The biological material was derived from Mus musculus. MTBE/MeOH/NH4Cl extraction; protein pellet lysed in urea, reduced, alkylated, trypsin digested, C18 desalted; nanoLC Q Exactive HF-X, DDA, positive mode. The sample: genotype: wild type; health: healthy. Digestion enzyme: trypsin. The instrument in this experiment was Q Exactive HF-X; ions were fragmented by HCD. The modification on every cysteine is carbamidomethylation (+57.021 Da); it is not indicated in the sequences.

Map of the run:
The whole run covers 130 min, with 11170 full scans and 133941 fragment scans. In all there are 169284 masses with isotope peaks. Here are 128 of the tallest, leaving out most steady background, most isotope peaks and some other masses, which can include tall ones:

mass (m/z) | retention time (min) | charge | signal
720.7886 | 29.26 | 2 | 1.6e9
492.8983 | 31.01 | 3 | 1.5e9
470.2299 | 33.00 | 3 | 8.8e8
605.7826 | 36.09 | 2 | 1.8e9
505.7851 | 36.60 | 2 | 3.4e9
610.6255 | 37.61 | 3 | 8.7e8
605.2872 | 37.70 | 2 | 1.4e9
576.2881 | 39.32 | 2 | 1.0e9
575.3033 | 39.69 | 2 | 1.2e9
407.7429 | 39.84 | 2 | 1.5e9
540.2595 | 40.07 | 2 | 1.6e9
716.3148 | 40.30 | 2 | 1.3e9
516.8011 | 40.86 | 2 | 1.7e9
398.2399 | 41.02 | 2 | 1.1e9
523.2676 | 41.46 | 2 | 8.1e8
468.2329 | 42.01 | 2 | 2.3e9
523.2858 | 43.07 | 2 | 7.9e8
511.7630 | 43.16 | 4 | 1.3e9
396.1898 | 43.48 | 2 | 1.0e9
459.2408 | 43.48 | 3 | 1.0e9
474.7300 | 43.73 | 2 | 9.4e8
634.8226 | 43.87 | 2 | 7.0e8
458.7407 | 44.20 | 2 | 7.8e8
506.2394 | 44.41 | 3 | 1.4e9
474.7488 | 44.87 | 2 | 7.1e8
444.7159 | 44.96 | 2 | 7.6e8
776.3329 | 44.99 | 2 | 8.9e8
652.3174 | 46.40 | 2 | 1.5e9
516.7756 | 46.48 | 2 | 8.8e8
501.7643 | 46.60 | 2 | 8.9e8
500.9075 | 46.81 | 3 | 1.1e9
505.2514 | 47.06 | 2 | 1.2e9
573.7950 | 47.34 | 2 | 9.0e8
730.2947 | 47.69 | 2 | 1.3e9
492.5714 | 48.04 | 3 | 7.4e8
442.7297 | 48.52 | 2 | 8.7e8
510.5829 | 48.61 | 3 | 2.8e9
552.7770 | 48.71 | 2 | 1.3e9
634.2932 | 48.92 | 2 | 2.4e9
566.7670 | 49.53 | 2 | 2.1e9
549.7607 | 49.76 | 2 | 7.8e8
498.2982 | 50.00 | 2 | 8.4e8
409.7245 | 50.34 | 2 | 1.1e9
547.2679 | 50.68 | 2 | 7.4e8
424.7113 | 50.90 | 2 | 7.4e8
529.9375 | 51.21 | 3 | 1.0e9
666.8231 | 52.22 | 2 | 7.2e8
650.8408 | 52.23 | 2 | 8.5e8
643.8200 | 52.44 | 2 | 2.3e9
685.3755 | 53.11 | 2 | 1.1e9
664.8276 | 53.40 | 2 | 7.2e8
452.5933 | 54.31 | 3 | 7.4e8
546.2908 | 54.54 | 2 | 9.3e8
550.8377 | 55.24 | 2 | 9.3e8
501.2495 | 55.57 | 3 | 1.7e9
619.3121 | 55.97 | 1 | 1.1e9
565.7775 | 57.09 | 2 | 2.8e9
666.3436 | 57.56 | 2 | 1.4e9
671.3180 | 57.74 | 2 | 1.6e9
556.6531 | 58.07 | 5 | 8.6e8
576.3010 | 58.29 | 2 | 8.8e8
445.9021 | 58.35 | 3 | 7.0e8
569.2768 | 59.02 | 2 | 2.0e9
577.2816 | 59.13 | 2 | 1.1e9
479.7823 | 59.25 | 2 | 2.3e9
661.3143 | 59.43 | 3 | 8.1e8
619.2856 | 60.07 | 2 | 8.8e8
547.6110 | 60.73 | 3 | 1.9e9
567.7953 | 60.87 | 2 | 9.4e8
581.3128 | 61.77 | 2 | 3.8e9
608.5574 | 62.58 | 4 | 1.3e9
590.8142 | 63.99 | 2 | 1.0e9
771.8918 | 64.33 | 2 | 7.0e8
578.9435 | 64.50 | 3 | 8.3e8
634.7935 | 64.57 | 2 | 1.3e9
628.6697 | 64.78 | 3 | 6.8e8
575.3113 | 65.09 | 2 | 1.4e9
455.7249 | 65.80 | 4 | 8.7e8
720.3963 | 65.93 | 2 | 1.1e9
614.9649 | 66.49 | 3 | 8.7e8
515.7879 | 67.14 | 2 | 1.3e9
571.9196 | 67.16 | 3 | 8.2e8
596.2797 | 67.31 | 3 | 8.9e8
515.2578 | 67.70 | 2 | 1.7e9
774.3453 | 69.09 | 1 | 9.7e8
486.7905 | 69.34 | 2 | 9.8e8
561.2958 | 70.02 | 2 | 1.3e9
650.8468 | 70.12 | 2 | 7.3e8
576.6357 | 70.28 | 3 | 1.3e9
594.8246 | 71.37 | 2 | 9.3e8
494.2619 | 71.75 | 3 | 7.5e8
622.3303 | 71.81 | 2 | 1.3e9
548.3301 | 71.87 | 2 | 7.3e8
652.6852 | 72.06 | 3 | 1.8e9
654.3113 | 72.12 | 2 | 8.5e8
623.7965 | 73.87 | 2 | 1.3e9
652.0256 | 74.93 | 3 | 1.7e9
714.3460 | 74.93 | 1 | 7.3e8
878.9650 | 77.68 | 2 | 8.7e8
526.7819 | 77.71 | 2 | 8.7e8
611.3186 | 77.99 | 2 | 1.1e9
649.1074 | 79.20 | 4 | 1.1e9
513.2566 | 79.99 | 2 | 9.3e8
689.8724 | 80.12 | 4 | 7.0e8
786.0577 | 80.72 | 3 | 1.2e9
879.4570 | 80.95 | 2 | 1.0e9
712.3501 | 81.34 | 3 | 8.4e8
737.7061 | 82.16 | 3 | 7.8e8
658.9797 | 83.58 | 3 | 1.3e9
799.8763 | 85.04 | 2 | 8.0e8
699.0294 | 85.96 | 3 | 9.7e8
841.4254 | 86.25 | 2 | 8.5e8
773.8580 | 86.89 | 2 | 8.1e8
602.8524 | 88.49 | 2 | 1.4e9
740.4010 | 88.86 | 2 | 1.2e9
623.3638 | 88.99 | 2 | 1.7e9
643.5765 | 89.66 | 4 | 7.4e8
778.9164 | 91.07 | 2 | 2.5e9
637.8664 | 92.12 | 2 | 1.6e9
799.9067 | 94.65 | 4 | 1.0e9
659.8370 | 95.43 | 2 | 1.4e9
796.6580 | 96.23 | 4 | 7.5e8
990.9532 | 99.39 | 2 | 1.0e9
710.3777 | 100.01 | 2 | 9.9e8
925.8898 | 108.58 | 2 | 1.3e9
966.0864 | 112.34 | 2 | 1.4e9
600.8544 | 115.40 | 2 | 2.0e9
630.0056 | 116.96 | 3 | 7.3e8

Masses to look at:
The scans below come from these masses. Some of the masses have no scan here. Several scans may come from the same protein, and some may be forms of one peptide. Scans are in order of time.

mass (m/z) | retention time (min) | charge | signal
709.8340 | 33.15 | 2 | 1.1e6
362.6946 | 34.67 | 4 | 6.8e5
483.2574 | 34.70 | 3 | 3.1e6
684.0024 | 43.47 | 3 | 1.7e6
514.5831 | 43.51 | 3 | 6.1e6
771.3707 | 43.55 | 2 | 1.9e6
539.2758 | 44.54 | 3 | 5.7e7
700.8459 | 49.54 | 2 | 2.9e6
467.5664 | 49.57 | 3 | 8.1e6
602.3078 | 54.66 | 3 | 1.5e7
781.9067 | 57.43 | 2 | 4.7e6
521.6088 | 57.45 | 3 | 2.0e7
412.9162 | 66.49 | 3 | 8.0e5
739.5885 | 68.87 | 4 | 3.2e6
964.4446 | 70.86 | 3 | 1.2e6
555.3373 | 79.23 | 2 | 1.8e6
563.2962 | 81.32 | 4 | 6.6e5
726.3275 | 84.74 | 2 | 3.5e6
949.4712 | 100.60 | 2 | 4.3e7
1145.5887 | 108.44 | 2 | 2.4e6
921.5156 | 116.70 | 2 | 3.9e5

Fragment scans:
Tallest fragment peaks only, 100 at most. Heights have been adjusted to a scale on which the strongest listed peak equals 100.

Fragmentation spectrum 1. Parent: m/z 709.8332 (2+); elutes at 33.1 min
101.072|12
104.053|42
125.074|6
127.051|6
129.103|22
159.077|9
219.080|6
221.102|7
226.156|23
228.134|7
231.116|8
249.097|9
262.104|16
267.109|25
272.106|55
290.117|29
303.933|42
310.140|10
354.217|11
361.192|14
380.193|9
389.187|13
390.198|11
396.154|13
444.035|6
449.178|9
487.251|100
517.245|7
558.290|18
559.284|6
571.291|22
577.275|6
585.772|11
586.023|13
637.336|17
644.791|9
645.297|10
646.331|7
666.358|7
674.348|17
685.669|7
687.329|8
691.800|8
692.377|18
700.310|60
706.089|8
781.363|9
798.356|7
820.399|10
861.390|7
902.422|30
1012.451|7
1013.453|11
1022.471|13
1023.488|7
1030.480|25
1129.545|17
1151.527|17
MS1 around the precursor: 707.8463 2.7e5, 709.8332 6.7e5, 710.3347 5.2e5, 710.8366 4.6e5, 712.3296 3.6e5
Peaks accounted for: 262.104 = y2; 390.198 = y3; 487.251 = y4; 558.290 = y5; 687.329 = y6; 902.422 = y8; 1030.480 = y9; 1129.545 = y10; 159.077 = b2; 290.117 = b3; 389.187 = b4; 517.245 = b5; 1013.453 = y9-NH3; 272.106 = b3-H2O; 1012.451 = b10-NH3; 361.192 = a4; 219.080 = SM internal; 226.156 = PK internal; 228.134 = VQ internal; 231.116 = MV internal; 354.217 = PKQ internal; 101.072 = immonium Q; 104.053 = immonium M
Proposed sequence: ASMVQSQEAPKQD
Certainty: very high
Protein: Ribosome-binding protein 1 (Rrbp1, Q99PL5)

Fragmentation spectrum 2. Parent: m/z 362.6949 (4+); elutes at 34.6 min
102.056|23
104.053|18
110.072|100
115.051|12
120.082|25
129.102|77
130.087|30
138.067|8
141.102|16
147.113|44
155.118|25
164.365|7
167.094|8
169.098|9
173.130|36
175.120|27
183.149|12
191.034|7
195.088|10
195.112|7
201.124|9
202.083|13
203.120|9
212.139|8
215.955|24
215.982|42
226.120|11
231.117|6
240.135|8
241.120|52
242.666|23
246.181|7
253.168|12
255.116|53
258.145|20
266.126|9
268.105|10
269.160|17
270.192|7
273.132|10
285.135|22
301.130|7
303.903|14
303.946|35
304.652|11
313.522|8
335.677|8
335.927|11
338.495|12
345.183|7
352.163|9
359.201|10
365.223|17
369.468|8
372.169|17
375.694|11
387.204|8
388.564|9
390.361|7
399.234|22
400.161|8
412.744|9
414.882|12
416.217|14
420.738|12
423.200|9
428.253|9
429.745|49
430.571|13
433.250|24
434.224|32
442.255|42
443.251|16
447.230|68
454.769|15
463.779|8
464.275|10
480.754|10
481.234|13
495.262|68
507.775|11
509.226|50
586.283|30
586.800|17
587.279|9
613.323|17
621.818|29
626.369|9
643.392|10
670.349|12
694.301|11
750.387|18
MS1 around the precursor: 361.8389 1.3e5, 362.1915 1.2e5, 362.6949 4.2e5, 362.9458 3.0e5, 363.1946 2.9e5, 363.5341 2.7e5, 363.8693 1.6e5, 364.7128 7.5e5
Peaks accounted for: 147.113 = y1; 434.224 = y4; 694.301 = y6; 270.192 = b2; 399.234 = b3; 626.369 = b5; 442.255 = b7++; 507.775 = b8++; 586.800 = b10++; 129.102 = y1-H2O; 130.087 = y1-NH3; 258.145 = y2-H2O; 345.183 = y3-H2O; 416.217 = y4-H2O; 253.168 = b2-NH3; 433.250 = b7-H2O++; 102.056 = immonium E; 104.053 = immonium M
Proposed sequence: LRELNKEMASEK
Certainty: very high
Protein: Ribosome-binding protein 1 (Rrbp1, Q99PL5)

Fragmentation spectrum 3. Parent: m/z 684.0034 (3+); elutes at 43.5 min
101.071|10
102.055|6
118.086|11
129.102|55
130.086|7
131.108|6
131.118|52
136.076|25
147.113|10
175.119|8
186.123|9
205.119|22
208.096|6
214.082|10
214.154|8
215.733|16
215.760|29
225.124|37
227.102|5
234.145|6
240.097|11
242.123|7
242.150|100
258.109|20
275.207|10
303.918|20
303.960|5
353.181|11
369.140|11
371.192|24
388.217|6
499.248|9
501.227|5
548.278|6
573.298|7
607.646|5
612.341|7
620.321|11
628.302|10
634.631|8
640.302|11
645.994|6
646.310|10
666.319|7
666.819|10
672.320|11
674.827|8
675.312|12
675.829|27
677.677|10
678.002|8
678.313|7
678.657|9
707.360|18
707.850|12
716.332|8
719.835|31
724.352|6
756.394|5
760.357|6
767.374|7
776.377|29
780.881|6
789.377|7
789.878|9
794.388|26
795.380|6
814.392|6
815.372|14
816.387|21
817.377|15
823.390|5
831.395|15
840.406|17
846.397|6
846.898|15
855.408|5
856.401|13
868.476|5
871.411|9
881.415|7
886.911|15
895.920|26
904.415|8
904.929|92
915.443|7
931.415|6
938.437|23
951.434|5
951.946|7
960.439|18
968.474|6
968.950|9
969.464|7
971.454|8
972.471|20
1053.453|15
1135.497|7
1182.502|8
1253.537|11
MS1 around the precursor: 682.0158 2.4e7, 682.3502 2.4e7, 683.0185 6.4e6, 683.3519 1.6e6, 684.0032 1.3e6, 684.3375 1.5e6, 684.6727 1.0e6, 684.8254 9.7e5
Peaks accounted for: 118.086 = y1; 205.119 = y2; 620.321 = y6; 707.360 = y7; 794.388 = y8; 881.415 = y9; 938.437 = y10; 1053.453 = y11; 1182.502 = y12; 1253.537 = y13; 719.835 = y15++; 776.377 = y16++; 840.406 = y17++; 904.929 = y18++; 968.950 = y19++; 646.310 = y19+++; 242.150 = b2; 371.192 = b3; 499.248 = b4; 612.341 = b5; 868.476 = b8; 672.320 = b13++; 767.374 = y16-H2O++; 831.395 = y17-H2O++; 895.920 = y18-H2O++; 960.439 = y19-NH3++; 225.124 = b2-NH3; 353.181 = b3-H2O; 548.278 = b10-NH3++; 214.154 = a2; 678.002 = prec-H2O+++; 186.123 = GK internal; 240.097 = QE-H2O internal; 258.109 = QE internal; 101.071 = immonium Q; 102.055 = immonium E
Proposed sequence: LQEQLGKAEDGSSSKEGTSV
Certainty: very high
Protein: Ribosome-binding protein 1 (Rrbp1, Q99PL5)

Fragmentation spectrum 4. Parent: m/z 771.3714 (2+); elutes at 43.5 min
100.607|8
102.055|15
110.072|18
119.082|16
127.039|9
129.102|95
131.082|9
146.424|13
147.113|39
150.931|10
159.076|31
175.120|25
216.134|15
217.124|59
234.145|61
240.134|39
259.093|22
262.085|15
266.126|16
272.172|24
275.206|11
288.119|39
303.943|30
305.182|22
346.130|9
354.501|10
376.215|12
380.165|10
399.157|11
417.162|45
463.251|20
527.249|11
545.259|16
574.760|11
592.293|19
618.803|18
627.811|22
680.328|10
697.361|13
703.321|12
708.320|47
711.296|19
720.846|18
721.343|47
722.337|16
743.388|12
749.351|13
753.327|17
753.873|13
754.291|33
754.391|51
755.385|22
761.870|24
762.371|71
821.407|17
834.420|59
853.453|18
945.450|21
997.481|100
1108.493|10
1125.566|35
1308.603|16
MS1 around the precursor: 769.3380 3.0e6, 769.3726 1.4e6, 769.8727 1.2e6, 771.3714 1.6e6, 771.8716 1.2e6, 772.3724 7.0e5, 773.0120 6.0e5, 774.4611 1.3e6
Peaks accounted for: 147.113 = y1; 234.145 = y2; 305.182 = y3; 376.215 = y4; 463.251 = y5; 592.293 = y6; 721.343 = y7; 834.420 = y8; 997.481 = y9; 1125.566 = y10; 627.811 = y11++; 720.846 = y13++; 159.076 = b2; 288.119 = b3; 417.162 = b4; 545.259 = b5; 708.320 = b6; 821.407 = b7; 1308.603 = b12; 129.102 = y1-H2O; 216.134 = y2-H2O; 703.321 = y7-H2O; 618.803 = y11-H2O++; 527.249 = b5-H2O; 574.760 = b10-H2O++; 131.082 = a2; 680.328 = a6; 762.371 = prec-H2O++; 259.093 = EE internal; 102.055 = immonium E
Proposed sequence: TGEEKYIEESAASK
Certainty: very high
Protein: Mitochondrial proton/calcium exchanger protein (Letm1, Q9Z2I0)

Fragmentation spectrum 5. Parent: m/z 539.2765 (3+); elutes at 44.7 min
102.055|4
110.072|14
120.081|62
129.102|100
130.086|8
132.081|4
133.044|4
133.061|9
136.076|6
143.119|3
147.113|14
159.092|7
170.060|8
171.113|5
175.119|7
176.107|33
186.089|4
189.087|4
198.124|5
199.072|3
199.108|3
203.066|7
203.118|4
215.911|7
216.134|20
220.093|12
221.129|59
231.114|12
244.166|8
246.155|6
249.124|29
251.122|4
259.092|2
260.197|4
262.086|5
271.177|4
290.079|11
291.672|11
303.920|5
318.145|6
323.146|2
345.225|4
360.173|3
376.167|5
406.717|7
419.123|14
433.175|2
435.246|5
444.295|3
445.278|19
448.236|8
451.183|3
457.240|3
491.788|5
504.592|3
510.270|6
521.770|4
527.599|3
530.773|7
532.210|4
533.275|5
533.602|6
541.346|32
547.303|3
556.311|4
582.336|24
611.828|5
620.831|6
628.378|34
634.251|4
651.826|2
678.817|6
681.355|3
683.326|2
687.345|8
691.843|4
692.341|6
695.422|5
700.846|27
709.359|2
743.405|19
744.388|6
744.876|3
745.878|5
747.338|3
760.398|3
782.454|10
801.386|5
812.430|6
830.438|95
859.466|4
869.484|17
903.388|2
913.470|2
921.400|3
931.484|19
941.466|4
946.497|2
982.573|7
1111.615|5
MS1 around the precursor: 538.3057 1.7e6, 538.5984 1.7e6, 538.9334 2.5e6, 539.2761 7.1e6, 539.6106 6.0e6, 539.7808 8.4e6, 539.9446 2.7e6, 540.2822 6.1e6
Peaks accounted for: 147.113 = y1; 260.197 = y2; 445.278 = y4; 582.336 = y5; 291.672 = y5++; 695.422 = y6; 782.454 = y7; 869.484 = y8; 435.246 = y8++; 982.573 = y9; 491.788 = y9++; 1111.615 = y10; 556.311 = y10++; 620.831 = y11++; 700.846 = y12++; 216.134 = b2; 376.167 = b3; 634.251 = b5; 747.338 = b6; 921.400 = b8; 678.817 = b12++; 129.102 = y1-H2O; 130.086 = y1-NH3; 547.303 = y10-H2O++; 611.828 = y11-H2O++; 691.843 = y12-H2O++; 692.341 = y12-NH3++; 198.124 = b2-H2O; 199.108 = b2-NH3; 903.388 = b8-H2O; 533.275 = prec-H2O+++; 533.602 = prec-NH3+++; 323.146 = HGQ internal; 419.123 = CEE internal; 532.210 = CEEL internal; 102.055 = immonium E; 110.072 = immonium H; 133.044 = immonium C(cam)
Proposed sequence: SKCEELSSLHGQLK
Certainty: very high
Protein: Ribosome-binding protein 1 (Rrbp1, Q99PL5)
Apparently also in the isolation window: FTSDSPVVAR, 2+, precursor 539.78. Ions: 175.119 = y1; 246.155 = y2; 249.124 = b2; 345.225 = y3; 444.295 = y4; 451.183 = b4; 541.346 = y5; 628.378 = y6; 743.405 = y7; 830.438 = y8; 931.484 = y9

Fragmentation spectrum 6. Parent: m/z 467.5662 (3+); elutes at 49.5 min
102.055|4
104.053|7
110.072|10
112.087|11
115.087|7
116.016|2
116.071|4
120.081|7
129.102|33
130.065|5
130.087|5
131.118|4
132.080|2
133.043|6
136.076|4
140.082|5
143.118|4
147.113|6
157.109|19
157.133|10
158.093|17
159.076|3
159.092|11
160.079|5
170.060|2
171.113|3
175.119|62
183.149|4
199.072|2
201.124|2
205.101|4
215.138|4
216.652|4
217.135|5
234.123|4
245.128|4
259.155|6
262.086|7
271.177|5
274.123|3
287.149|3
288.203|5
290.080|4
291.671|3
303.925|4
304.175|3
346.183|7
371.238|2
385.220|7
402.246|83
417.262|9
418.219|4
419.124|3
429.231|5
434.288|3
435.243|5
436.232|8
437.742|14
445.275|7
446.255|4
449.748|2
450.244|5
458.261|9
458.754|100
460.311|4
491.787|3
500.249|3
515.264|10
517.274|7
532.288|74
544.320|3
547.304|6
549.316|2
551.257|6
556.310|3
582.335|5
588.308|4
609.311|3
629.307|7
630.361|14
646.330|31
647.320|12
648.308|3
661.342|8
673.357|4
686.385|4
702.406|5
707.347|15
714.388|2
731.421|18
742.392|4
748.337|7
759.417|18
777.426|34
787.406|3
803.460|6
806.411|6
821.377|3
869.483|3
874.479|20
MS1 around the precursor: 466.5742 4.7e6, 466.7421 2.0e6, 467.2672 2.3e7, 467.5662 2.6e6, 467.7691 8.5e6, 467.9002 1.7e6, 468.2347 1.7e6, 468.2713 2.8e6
Relative to scan 5, the neutral mass is about 215.13 Da lighter. The peaks in common include scan 5's y1, y4, y5, y5++, y8, y8++, y9++ and y10++. Moved by the same mass: that scan's b5 to 419.124 (b3 here).
Peaks accounted for: 147.113 = y1; 445.275 = y4; 582.335 = y5; 291.671 = y5++; 869.483 = y8; 435.243 = y8++; 491.787 = y9++; 556.310 = y10++; 290.080 = b2; 419.124 = b3; 129.102 = y1-H2O; 130.087 = y1-NH3; 547.304 = y10-H2O++; 133.043 = a1; 262.086 = a2; 102.055 = immonium E; 110.072 = immonium H
Proposed sequence: CEELSSLHGQLK
Certainty: high
Protein: Ribosome-binding protein 1 (Rrbp1, Q99PL5)
Apparently also in the isolation window: RFIDNLR, 2+, precursor 467.27. Ions: 175.119 = y1; 288.203 = y2; 304.175 = b2; 402.246 = y3; 417.262 = b3; 517.274 = y4; 532.288 = b4; 646.330 = b5; 759.417 = b6; 777.426 = y6

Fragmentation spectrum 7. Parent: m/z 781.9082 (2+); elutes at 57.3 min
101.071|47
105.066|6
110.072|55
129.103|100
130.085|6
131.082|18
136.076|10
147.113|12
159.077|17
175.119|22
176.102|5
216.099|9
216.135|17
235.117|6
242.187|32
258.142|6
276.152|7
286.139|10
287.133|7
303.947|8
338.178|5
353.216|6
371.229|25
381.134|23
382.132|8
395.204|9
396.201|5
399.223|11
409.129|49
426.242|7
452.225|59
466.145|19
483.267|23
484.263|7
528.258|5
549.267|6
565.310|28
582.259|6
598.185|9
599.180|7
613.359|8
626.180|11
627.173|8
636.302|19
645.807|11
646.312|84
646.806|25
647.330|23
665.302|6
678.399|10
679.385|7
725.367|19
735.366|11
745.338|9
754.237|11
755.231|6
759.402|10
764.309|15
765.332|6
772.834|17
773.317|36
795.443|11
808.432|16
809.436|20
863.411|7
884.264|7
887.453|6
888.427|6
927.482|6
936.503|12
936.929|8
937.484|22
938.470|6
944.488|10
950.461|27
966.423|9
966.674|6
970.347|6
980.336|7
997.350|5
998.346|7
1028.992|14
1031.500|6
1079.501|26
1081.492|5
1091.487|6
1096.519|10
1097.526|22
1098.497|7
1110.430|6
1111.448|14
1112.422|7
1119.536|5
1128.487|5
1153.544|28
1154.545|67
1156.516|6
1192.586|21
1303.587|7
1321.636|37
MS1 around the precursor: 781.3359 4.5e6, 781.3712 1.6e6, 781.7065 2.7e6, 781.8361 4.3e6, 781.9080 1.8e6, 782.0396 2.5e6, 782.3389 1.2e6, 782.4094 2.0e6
Peaks accounted for: 147.113 = y1; 276.152 = y2; 549.267 = y4; 636.302 = y5; 735.366 = y6; 950.461 = y8; 1079.501 = y9; 1192.586 = y10; 1321.636 = y11; 725.367 = y12++; 242.187 = b2; 371.229 = b3; 613.359 = b5; 129.103 = y1-H2O; 130.085 = y1-NH3; 258.142 = y2-H2O; 353.216 = b3-H2O; 101.071 = immonium Q
Proposed sequence: LKELESQVSCLEK
Certainty: very high
Protein: Ribosome-binding protein 1 (Rrbp1, Q99PL5)

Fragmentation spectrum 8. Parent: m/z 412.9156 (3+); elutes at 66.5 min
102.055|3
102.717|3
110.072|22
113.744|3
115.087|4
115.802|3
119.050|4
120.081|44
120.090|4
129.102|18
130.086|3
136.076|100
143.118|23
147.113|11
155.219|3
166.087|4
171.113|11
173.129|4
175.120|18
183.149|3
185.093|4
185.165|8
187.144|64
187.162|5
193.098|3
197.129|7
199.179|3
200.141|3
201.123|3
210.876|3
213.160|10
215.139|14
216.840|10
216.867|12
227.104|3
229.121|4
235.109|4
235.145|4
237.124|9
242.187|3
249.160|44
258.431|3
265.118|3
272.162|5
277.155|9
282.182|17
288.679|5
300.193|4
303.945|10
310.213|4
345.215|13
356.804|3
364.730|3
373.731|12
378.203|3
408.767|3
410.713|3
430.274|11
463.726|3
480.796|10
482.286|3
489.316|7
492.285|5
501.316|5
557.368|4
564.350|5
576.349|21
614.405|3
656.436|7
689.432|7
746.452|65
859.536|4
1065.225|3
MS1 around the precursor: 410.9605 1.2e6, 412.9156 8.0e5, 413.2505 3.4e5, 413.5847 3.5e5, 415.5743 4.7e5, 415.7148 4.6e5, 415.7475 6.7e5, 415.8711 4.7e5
Peaks accounted for: 175.120 = y1; 489.316 = y4; 576.349 = y5; 288.679 = y5++; 689.432 = y6; 345.215 = y6++; 746.452 = y7; 373.731 = y7++; 859.536 = y8; 430.274 = y8++; 480.796 = y9++; 277.155 = b2; 378.203 = b3; 364.730 = y7-H2O++; 249.160 = a2; 143.118 = IG-CO internal; 171.113 = IG internal; 173.129 = LS-CO internal; 187.144 = LT-CO internal; 197.129 = LT-H2O internal; 201.123 = LS internal; 215.139 = LT internal; 272.162 = TIG internal; 136.076 = immonium Y
Proposed sequence: YLTIGLSSVKR
Certainty: very high
Protein: Alpha-1,3-mannosyl-glycoprotein 4-beta-N-acetylglucosaminyltransferase C (Mgat4c, Q9D306)

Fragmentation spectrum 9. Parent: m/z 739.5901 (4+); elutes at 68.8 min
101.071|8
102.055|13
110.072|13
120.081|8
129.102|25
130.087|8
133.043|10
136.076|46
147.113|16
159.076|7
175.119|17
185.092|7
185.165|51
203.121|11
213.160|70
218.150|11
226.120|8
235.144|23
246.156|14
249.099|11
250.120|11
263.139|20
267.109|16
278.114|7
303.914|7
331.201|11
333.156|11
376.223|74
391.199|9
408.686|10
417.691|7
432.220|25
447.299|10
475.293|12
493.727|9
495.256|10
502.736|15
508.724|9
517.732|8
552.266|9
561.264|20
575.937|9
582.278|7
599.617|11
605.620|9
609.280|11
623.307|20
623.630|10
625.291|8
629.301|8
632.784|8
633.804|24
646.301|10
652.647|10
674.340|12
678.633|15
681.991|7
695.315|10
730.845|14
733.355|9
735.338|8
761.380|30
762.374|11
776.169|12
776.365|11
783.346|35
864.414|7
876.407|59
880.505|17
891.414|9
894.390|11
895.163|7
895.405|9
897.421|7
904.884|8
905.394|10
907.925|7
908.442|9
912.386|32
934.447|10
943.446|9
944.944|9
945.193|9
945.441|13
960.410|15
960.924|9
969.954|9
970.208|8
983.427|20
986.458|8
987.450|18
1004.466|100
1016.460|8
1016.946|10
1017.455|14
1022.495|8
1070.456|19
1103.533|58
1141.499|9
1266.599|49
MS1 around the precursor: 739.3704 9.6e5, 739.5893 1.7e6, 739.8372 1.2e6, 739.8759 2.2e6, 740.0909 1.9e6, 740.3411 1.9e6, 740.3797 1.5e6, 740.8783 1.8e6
Peaks accounted for: 147.113 = y1; 218.150 = y2; 495.256 = y4; 783.346 = y6; 912.386 = y7; 983.427 = y8; 1070.456 = y9; 1141.499 = y10; 267.109 = b2; 417.691 = b7++; 517.732 = b9++; 907.925 = b16++; 605.620 = b16+++; 943.446 = b17++; 629.301 = b17+++; 681.991 = b19+++; 129.102 = y1-H2O; 130.087 = y1-NH3; 1017.455 = y18-NH3++; 249.099 = b2-H2O; 408.686 = b7-H2O++; 508.724 = b9-H2O++; 934.447 = b17-H2O++; 102.055 = a1; 735.338 = prec-NH3++++; 101.071 = immonium Q; 110.072 = immonium H; 133.043 = immonium C(cam); 136.076 = immonium Y
Proposed sequence: EHTSHLEAELEKHMAAASAECQNYAK
Certainty: very high
Protein: Ribosome-binding protein 1 (Rrbp1, Q99PL5)
Apparently also in the isolation window: VLYVQDSLEGEAR, 2+, precursor 739.88. Ions: 175.119 = y1; 213.160 = b2; 246.156 = y2; 376.223 = b3; 432.220 = y4; 475.293 = b4; 561.264 = y5; 761.380 = y7; 876.407 = y8; 1004.466 = y9; 1103.533 = y10; 1266.599 = y11

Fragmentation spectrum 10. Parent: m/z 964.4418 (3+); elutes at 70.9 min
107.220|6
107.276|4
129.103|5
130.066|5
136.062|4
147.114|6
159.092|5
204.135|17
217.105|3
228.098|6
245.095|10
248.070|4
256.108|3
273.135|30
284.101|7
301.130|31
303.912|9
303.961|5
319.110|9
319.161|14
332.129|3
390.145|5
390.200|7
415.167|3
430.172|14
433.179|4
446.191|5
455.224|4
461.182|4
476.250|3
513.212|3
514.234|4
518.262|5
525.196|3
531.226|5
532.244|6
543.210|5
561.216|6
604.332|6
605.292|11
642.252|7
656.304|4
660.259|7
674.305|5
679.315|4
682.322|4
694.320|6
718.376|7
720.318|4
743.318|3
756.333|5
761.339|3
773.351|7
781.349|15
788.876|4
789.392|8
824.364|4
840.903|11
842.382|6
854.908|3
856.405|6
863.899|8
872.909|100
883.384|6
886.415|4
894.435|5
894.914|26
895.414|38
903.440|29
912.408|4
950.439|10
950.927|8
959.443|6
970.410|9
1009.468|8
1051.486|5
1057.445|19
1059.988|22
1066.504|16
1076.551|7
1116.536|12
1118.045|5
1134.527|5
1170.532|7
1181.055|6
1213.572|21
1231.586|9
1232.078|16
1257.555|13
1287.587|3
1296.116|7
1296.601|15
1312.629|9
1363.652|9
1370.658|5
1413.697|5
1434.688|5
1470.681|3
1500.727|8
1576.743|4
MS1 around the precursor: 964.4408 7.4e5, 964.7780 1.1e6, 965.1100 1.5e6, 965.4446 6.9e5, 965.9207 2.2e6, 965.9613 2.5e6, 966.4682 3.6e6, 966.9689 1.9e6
Peaks accounted for: 147.114 = y1; 204.135 = y2; 319.161 = y3; 390.200 = y4; 518.262 = y6; 605.292 = y7; 718.376 = y8; 1134.527 = y12; 1576.743 = y17; 788.876 = y17++; 894.914 = y19++; 1009.468 = y21++; 1059.988 = y22++; 1116.536 = y23++; 1181.055 = y24++; 1231.586 = y25++; 1296.116 = y26++; 301.130 = b2; 430.172 = b3; 531.226 = b4; 660.259 = b5; 773.351 = b6; 129.103 = y1-H2O; 886.415 = y19-NH3++; 950.439 = y20-NH3++; 1051.486 = y22-NH3++; 1287.587 = y26-NH3++; 284.101 = b2-NH3; 513.212 = b4-H2O; 642.252 = b5-H2O; 756.333 = b6-NH3; 273.135 = a2; 455.224 = PDGGK internal; 159.092 = immonium W; 895.414 = y19++ isotope; 1232.078 = y25++ isotope
Proposed sequence: NWETEITTQPDGGKAENCAALSGAAN[Deamidated]GK
Certainty: very high
Protein: Tetranectin (Clec3b, P43025)

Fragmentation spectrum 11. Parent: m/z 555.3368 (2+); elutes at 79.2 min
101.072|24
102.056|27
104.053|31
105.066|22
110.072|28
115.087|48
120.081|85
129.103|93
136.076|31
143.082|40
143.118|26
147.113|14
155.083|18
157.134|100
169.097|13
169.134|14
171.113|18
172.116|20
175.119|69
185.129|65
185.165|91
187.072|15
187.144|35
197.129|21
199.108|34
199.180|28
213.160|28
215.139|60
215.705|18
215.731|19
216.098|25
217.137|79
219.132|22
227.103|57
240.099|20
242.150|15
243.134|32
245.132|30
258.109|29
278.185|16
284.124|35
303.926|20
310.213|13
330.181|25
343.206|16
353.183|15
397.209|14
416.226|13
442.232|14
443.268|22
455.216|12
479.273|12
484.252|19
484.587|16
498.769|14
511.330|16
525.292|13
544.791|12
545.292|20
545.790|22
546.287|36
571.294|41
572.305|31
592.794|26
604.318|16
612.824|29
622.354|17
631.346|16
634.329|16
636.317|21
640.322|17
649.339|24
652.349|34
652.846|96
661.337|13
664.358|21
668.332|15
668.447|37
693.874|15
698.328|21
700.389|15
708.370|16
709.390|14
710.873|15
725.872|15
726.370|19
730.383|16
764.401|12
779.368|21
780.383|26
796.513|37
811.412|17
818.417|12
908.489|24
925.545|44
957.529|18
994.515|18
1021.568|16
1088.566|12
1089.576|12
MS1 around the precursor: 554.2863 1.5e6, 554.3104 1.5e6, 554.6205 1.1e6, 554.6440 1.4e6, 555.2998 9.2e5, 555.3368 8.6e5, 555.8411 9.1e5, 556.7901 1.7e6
Peaks accounted for: 175.119 = y1; 278.185 = y5++; 668.447 = y6; 796.513 = y7; 925.545 = y8; 185.129 = b2; 442.232 = b4; 157.134 = a2; 101.072 = immonium Q; 102.056 = immonium E
Proposed sequence: ALEQLPLAVR
Certainty: high
Protein: Cell death regulator Aven (Aven, Q9D9K3)

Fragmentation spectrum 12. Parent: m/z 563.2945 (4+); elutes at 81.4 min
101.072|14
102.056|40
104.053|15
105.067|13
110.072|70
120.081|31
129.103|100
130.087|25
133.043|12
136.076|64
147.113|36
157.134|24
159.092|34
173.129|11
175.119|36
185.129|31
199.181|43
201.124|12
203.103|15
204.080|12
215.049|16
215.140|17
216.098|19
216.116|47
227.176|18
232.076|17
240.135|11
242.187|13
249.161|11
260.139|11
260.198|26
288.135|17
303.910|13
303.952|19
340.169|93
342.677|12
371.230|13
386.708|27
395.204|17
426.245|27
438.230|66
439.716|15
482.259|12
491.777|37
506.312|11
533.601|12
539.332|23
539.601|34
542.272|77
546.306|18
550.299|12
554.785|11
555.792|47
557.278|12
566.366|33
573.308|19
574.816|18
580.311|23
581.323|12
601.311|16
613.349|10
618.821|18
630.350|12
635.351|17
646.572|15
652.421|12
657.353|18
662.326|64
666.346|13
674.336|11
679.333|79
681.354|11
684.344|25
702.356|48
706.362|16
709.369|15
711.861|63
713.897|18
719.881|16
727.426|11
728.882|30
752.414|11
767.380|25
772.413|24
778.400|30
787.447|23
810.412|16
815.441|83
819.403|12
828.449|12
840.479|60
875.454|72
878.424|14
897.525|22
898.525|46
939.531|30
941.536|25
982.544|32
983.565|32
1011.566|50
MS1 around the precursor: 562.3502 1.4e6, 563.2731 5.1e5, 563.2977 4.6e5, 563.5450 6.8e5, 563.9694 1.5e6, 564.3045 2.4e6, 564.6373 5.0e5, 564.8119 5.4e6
Relative to scan 7, this peptide measures about 687.35 Da heavier. The peaks in common include that scan's b2, b3, b5 and y1.
Peaks accounted for: 147.113 = y1; 260.198 = y2; 706.362 = y6; 482.259 = y8++; 662.326 = y11++; 711.861 = y12++; 819.403 = y14++; 242.187 = b2; 371.230 = b3; 613.349 = b5; 828.449 = b7; 129.103 = y1-H2O; 130.087 = y1-NH3; 767.380 = y13-NH3++; 810.412 = y14-H2O++; 101.072 = immonium Q; 102.056 = immonium E; 133.043 = immonium C(cam)
Proposed sequence: LKELESQVSCLEKETSELK
Certainty: high
Protein: Ribosome-binding protein 1 (Rrbp1, Q99PL5)

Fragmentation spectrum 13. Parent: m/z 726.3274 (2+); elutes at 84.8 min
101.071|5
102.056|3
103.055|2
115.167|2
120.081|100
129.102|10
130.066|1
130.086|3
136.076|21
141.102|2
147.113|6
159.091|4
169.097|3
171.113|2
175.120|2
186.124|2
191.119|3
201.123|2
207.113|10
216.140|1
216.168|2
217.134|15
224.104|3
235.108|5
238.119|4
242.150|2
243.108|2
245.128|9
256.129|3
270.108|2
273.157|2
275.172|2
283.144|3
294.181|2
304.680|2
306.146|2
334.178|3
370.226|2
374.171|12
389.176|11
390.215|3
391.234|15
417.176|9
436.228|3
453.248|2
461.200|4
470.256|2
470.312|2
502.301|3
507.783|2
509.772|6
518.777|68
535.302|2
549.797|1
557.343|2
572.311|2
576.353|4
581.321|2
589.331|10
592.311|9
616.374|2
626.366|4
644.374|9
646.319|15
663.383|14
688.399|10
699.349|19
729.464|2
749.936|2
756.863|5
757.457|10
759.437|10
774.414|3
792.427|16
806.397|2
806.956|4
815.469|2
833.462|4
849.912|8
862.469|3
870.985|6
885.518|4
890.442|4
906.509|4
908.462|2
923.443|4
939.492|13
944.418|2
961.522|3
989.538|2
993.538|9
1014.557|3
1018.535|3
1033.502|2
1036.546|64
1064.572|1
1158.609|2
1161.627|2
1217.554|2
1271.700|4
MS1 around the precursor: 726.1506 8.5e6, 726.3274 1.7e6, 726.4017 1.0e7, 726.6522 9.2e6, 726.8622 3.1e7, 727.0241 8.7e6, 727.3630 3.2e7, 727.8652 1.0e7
Peaks accounted for: 147.113 = y1; 390.215 = y3; 944.418 = y7; 1217.554 = y10; 235.108 = b2; 129.102 = y1-H2O; 130.086 = y1-NH3; 186.124 = y2-H2O; 207.113 = a2; 102.056 = immonium E; 120.081 = immonium F; 136.076 = immonium Y; 159.091 = immonium W
Proposed sequence: AYSSVDEYFWGK
Certainty: high
Protein: Alpha-1,3-mannosyl-glycoprotein 4-beta-N-acetylglucosaminyltransferase C (Mgat4c, Q9D306)

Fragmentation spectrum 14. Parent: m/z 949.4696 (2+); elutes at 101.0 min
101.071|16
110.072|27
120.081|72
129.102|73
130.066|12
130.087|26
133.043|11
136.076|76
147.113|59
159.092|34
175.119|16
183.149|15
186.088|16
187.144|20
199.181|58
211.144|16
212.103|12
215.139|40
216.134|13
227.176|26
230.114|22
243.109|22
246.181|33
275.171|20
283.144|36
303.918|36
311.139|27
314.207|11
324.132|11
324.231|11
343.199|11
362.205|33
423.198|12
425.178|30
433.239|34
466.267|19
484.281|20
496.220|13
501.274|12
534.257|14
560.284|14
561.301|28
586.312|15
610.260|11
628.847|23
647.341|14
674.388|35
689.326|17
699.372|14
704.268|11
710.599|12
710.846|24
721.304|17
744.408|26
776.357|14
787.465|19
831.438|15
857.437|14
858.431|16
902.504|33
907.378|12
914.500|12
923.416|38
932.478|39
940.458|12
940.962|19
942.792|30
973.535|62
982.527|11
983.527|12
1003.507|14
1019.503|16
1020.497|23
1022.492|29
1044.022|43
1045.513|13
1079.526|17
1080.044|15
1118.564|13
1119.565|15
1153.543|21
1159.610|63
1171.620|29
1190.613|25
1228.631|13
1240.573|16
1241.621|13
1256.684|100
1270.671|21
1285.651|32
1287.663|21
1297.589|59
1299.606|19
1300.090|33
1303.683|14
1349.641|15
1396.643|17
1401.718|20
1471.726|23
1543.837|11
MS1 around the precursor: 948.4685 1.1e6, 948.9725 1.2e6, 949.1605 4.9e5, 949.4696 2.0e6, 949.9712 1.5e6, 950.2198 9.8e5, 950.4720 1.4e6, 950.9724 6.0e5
Peaks accounted for: 175.119 = y1; 560.284 = y5; 689.326 = y6; 776.357 = y7; 923.416 = y8; 1022.492 = y9; 1153.543 = y10; 1240.573 = y11; 1297.589 = y12; 1396.643 = y13; 215.139 = b2; 314.207 = b3; 484.281 = b5-H2O; 858.431 = b9-H2O; 187.144 = a2; 940.458 = prec-H2O++; 940.962 = prec-NH3++; 101.071 = immonium Q; 120.081 = immonium F
Proposed sequence: TLVSTVGSMVFSEGEAQR
Certainty: very high
Protein: Ribosome-binding protein 1 (Rrbp1, Q99PL5)
Apparently also in the isolation window: YFNANQWADILQASGAK, 2+, precursor 948.97. Ions: 147.113 = y1; 275.171 = y3; 311.139 = b2; 362.205 = y4; 433.239 = y5; 496.220 = b4; 561.301 = y6; 610.260 = b5; 674.388 = y7; 787.465 = y8; 973.535 = y10; 1159.610 = y11; 1401.718 = y13

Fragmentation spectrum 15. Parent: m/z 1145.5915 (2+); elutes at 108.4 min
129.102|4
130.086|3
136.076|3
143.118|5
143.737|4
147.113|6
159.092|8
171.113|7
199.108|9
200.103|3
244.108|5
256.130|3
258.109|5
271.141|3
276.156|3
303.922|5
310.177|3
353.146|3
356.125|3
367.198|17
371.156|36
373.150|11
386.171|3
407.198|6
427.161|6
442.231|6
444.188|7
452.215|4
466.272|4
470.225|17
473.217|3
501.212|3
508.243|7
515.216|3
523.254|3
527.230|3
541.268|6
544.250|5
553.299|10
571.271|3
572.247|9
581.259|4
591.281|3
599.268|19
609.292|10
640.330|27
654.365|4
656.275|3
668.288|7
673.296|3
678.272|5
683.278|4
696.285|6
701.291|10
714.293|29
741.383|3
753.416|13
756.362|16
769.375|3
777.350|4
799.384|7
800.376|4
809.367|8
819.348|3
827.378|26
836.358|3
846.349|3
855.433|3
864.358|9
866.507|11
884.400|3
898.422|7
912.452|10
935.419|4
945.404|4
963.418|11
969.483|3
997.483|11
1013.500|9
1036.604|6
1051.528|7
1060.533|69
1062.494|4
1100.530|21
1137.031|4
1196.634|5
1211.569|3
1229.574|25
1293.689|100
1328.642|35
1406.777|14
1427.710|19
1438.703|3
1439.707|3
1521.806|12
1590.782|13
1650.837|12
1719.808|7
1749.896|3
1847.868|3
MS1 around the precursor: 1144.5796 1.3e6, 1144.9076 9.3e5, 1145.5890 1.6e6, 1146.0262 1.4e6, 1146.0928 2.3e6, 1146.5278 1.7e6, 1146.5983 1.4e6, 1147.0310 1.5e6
Peaks accounted for: 147.113 = y1; 310.177 = y2; 367.198 = y3; 466.272 = y4; 553.299 = y5; 753.416 = y7; 866.507 = y8; 1036.604 = y10; 1196.634 = y11; 1293.689 = y12; 1406.777 = y13; 1521.806 = y14; 1749.896 = y16; 1060.533 = y20++; 171.113 = b2; 541.268 = b6; 640.330 = b7; 769.375 = b8; 884.400 = b9; 997.483 = b10; 1650.837 = b16; 129.102 = y1-H2O; 130.086 = y1-NH3; 1051.528 = y20-H2O++; 523.254 = b6-H2O; 143.118 = a2; 741.383 = a8; 256.130 = PTG internal; 371.156 = PTGD internal; 470.225 = PTGDV internal; 599.268 = PTGDVE internal; 654.365 = PCGLLL internal; 136.076 = immonium Y
Proposed sequence: AVPTGDVEDLPCGLLLSSVGYK
Certainty: very high
Protein: NADPH:adrenodoxin oxidoreductase, mitochondrial (Fdxr, Q61578)
Apparently also in the isolation window: WGEAGAEYVVESTGVFTTMEK, 2+, precursor 1146.02. Ions: 244.108 = b2; 276.156 = y2; 373.150 = b3; 407.198 = y3; 444.188 = b4; 501.212 = b5; 508.243 = y4; 572.247 = b6; 609.292 = y5; 701.291 = b7; 756.362 = y6; 855.433 = y7; 864.358 = b8; 912.452 = y8; 963.418 = b9; 1013.500 = y9; 1062.494 = b10; 1100.530 = y10; 1229.574 = y11; 1328.642 = y12; 1427.710 = y13; 1590.782 = y14; 1719.808 = y15; 1847.868 = y17

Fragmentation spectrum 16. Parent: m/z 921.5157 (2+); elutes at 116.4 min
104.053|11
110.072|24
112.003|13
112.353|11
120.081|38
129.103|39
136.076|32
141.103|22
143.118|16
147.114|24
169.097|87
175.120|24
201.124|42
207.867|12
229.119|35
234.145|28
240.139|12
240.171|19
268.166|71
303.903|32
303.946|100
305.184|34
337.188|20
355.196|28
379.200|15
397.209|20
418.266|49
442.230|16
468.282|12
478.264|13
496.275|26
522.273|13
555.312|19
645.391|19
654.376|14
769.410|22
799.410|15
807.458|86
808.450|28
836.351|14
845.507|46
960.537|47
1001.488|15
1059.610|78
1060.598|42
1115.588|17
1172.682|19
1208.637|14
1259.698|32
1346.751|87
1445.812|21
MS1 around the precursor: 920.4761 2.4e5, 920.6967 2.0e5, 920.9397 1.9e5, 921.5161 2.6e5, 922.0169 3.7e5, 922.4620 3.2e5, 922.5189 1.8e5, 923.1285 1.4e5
Peaks accounted for: 147.114 = y1; 234.145 = y2; 305.184 = y3; 418.266 = y4; 645.391 = y6; 845.507 = y8; 960.537 = y9; 1059.610 = y10; 1172.682 = y11; 1259.698 = y12; 1346.751 = y13; 1445.812 = y14; 807.458 = y16++; 229.119 = b2; 397.209 = b4; 496.275 = b5; 129.103 = y1-H2O; 379.200 = b4-H2O; 478.264 = b5-H2O; 201.124 = a2; 468.282 = a5; 141.103 = PA-CO internal; 169.097 = PA internal; 268.166 = PAV internal; 355.196 = PAVS internal; 442.230 = PAVSS internal; 555.312 = PAVSSI internal
Proposed sequence: VEPAVSSIVN[Deamidated]SIQVLASK
Certainty: very high
Protein: Ribosome-binding protein 1 (Rrbp1, Q99PL5)

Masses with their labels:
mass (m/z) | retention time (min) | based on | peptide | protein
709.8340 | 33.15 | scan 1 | ASMVQSQEAPKQD | Rrbp1
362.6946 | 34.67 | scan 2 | LRELNKEMASEK | Rrbp1
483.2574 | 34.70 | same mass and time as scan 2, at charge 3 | LRELNKEMASEK | Rrbp1
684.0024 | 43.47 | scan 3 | LQEQLGKAEDGSSSKEGTSV | Rrbp1
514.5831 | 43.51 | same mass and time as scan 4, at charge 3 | TGEEKYIEESAASK | Letm1
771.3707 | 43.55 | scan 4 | TGEEKYIEESAASK | Letm1
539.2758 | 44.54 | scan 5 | SKCEELSSLHGQLK | Rrbp1
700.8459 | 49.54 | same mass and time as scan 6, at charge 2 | CEELSSLHGQLK | Rrbp1
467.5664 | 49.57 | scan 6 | CEELSSLHGQLK | Rrbp1
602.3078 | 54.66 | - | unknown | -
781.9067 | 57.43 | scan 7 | LKELESQVSCLEK | Rrbp1
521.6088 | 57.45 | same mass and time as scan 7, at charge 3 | LKELESQVSCLEK | Rrbp1
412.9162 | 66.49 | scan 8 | YLTIGLSSVKR | Mgat4c
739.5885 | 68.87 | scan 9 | EHTSHLEAELEKHMAAASAECQNYAK | Rrbp1
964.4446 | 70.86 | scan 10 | NWETEITTQPDGGKAENCAALSGAAN[Deamidated]GK | Clec3b
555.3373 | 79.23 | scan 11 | ALEQLPLAVR | Aven
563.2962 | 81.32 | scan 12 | LKELESQVSCLEKETSELK | Rrbp1
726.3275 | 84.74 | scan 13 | AYSSVDEYFWGK | Mgat4c
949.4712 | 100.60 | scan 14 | TLVSTVGSMVFSEGEAQR | Rrbp1
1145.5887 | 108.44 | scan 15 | AVPTGDVEDLPCGLLLSSVGYK | Fdxr
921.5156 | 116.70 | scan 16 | VEPAVSSIVN[Deamidated]SIQVLASK | Rrbp1

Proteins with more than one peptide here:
- Scans 1, 2, 3, 5, 6, 7, 9, 12, 14 and 16: 10 peptides of Ribosome-binding protein 1 (Rrbp1, Q99PL5). These scans cover residues 149-166, 813-825, 855-872, 926-937, 1134-1147, 1189-1207, 1395-1420 and 1586-1605 of its 1605 residues.
- Scans 8 and 13: 2 peptides of Alpha-1,3-mannosyl-glycoprotein 4-beta-N-acetylglucosaminyltransferase C (Mgat4c, Q9D306). These scans cover residues 100-110 and 360-371 of its 478 residues.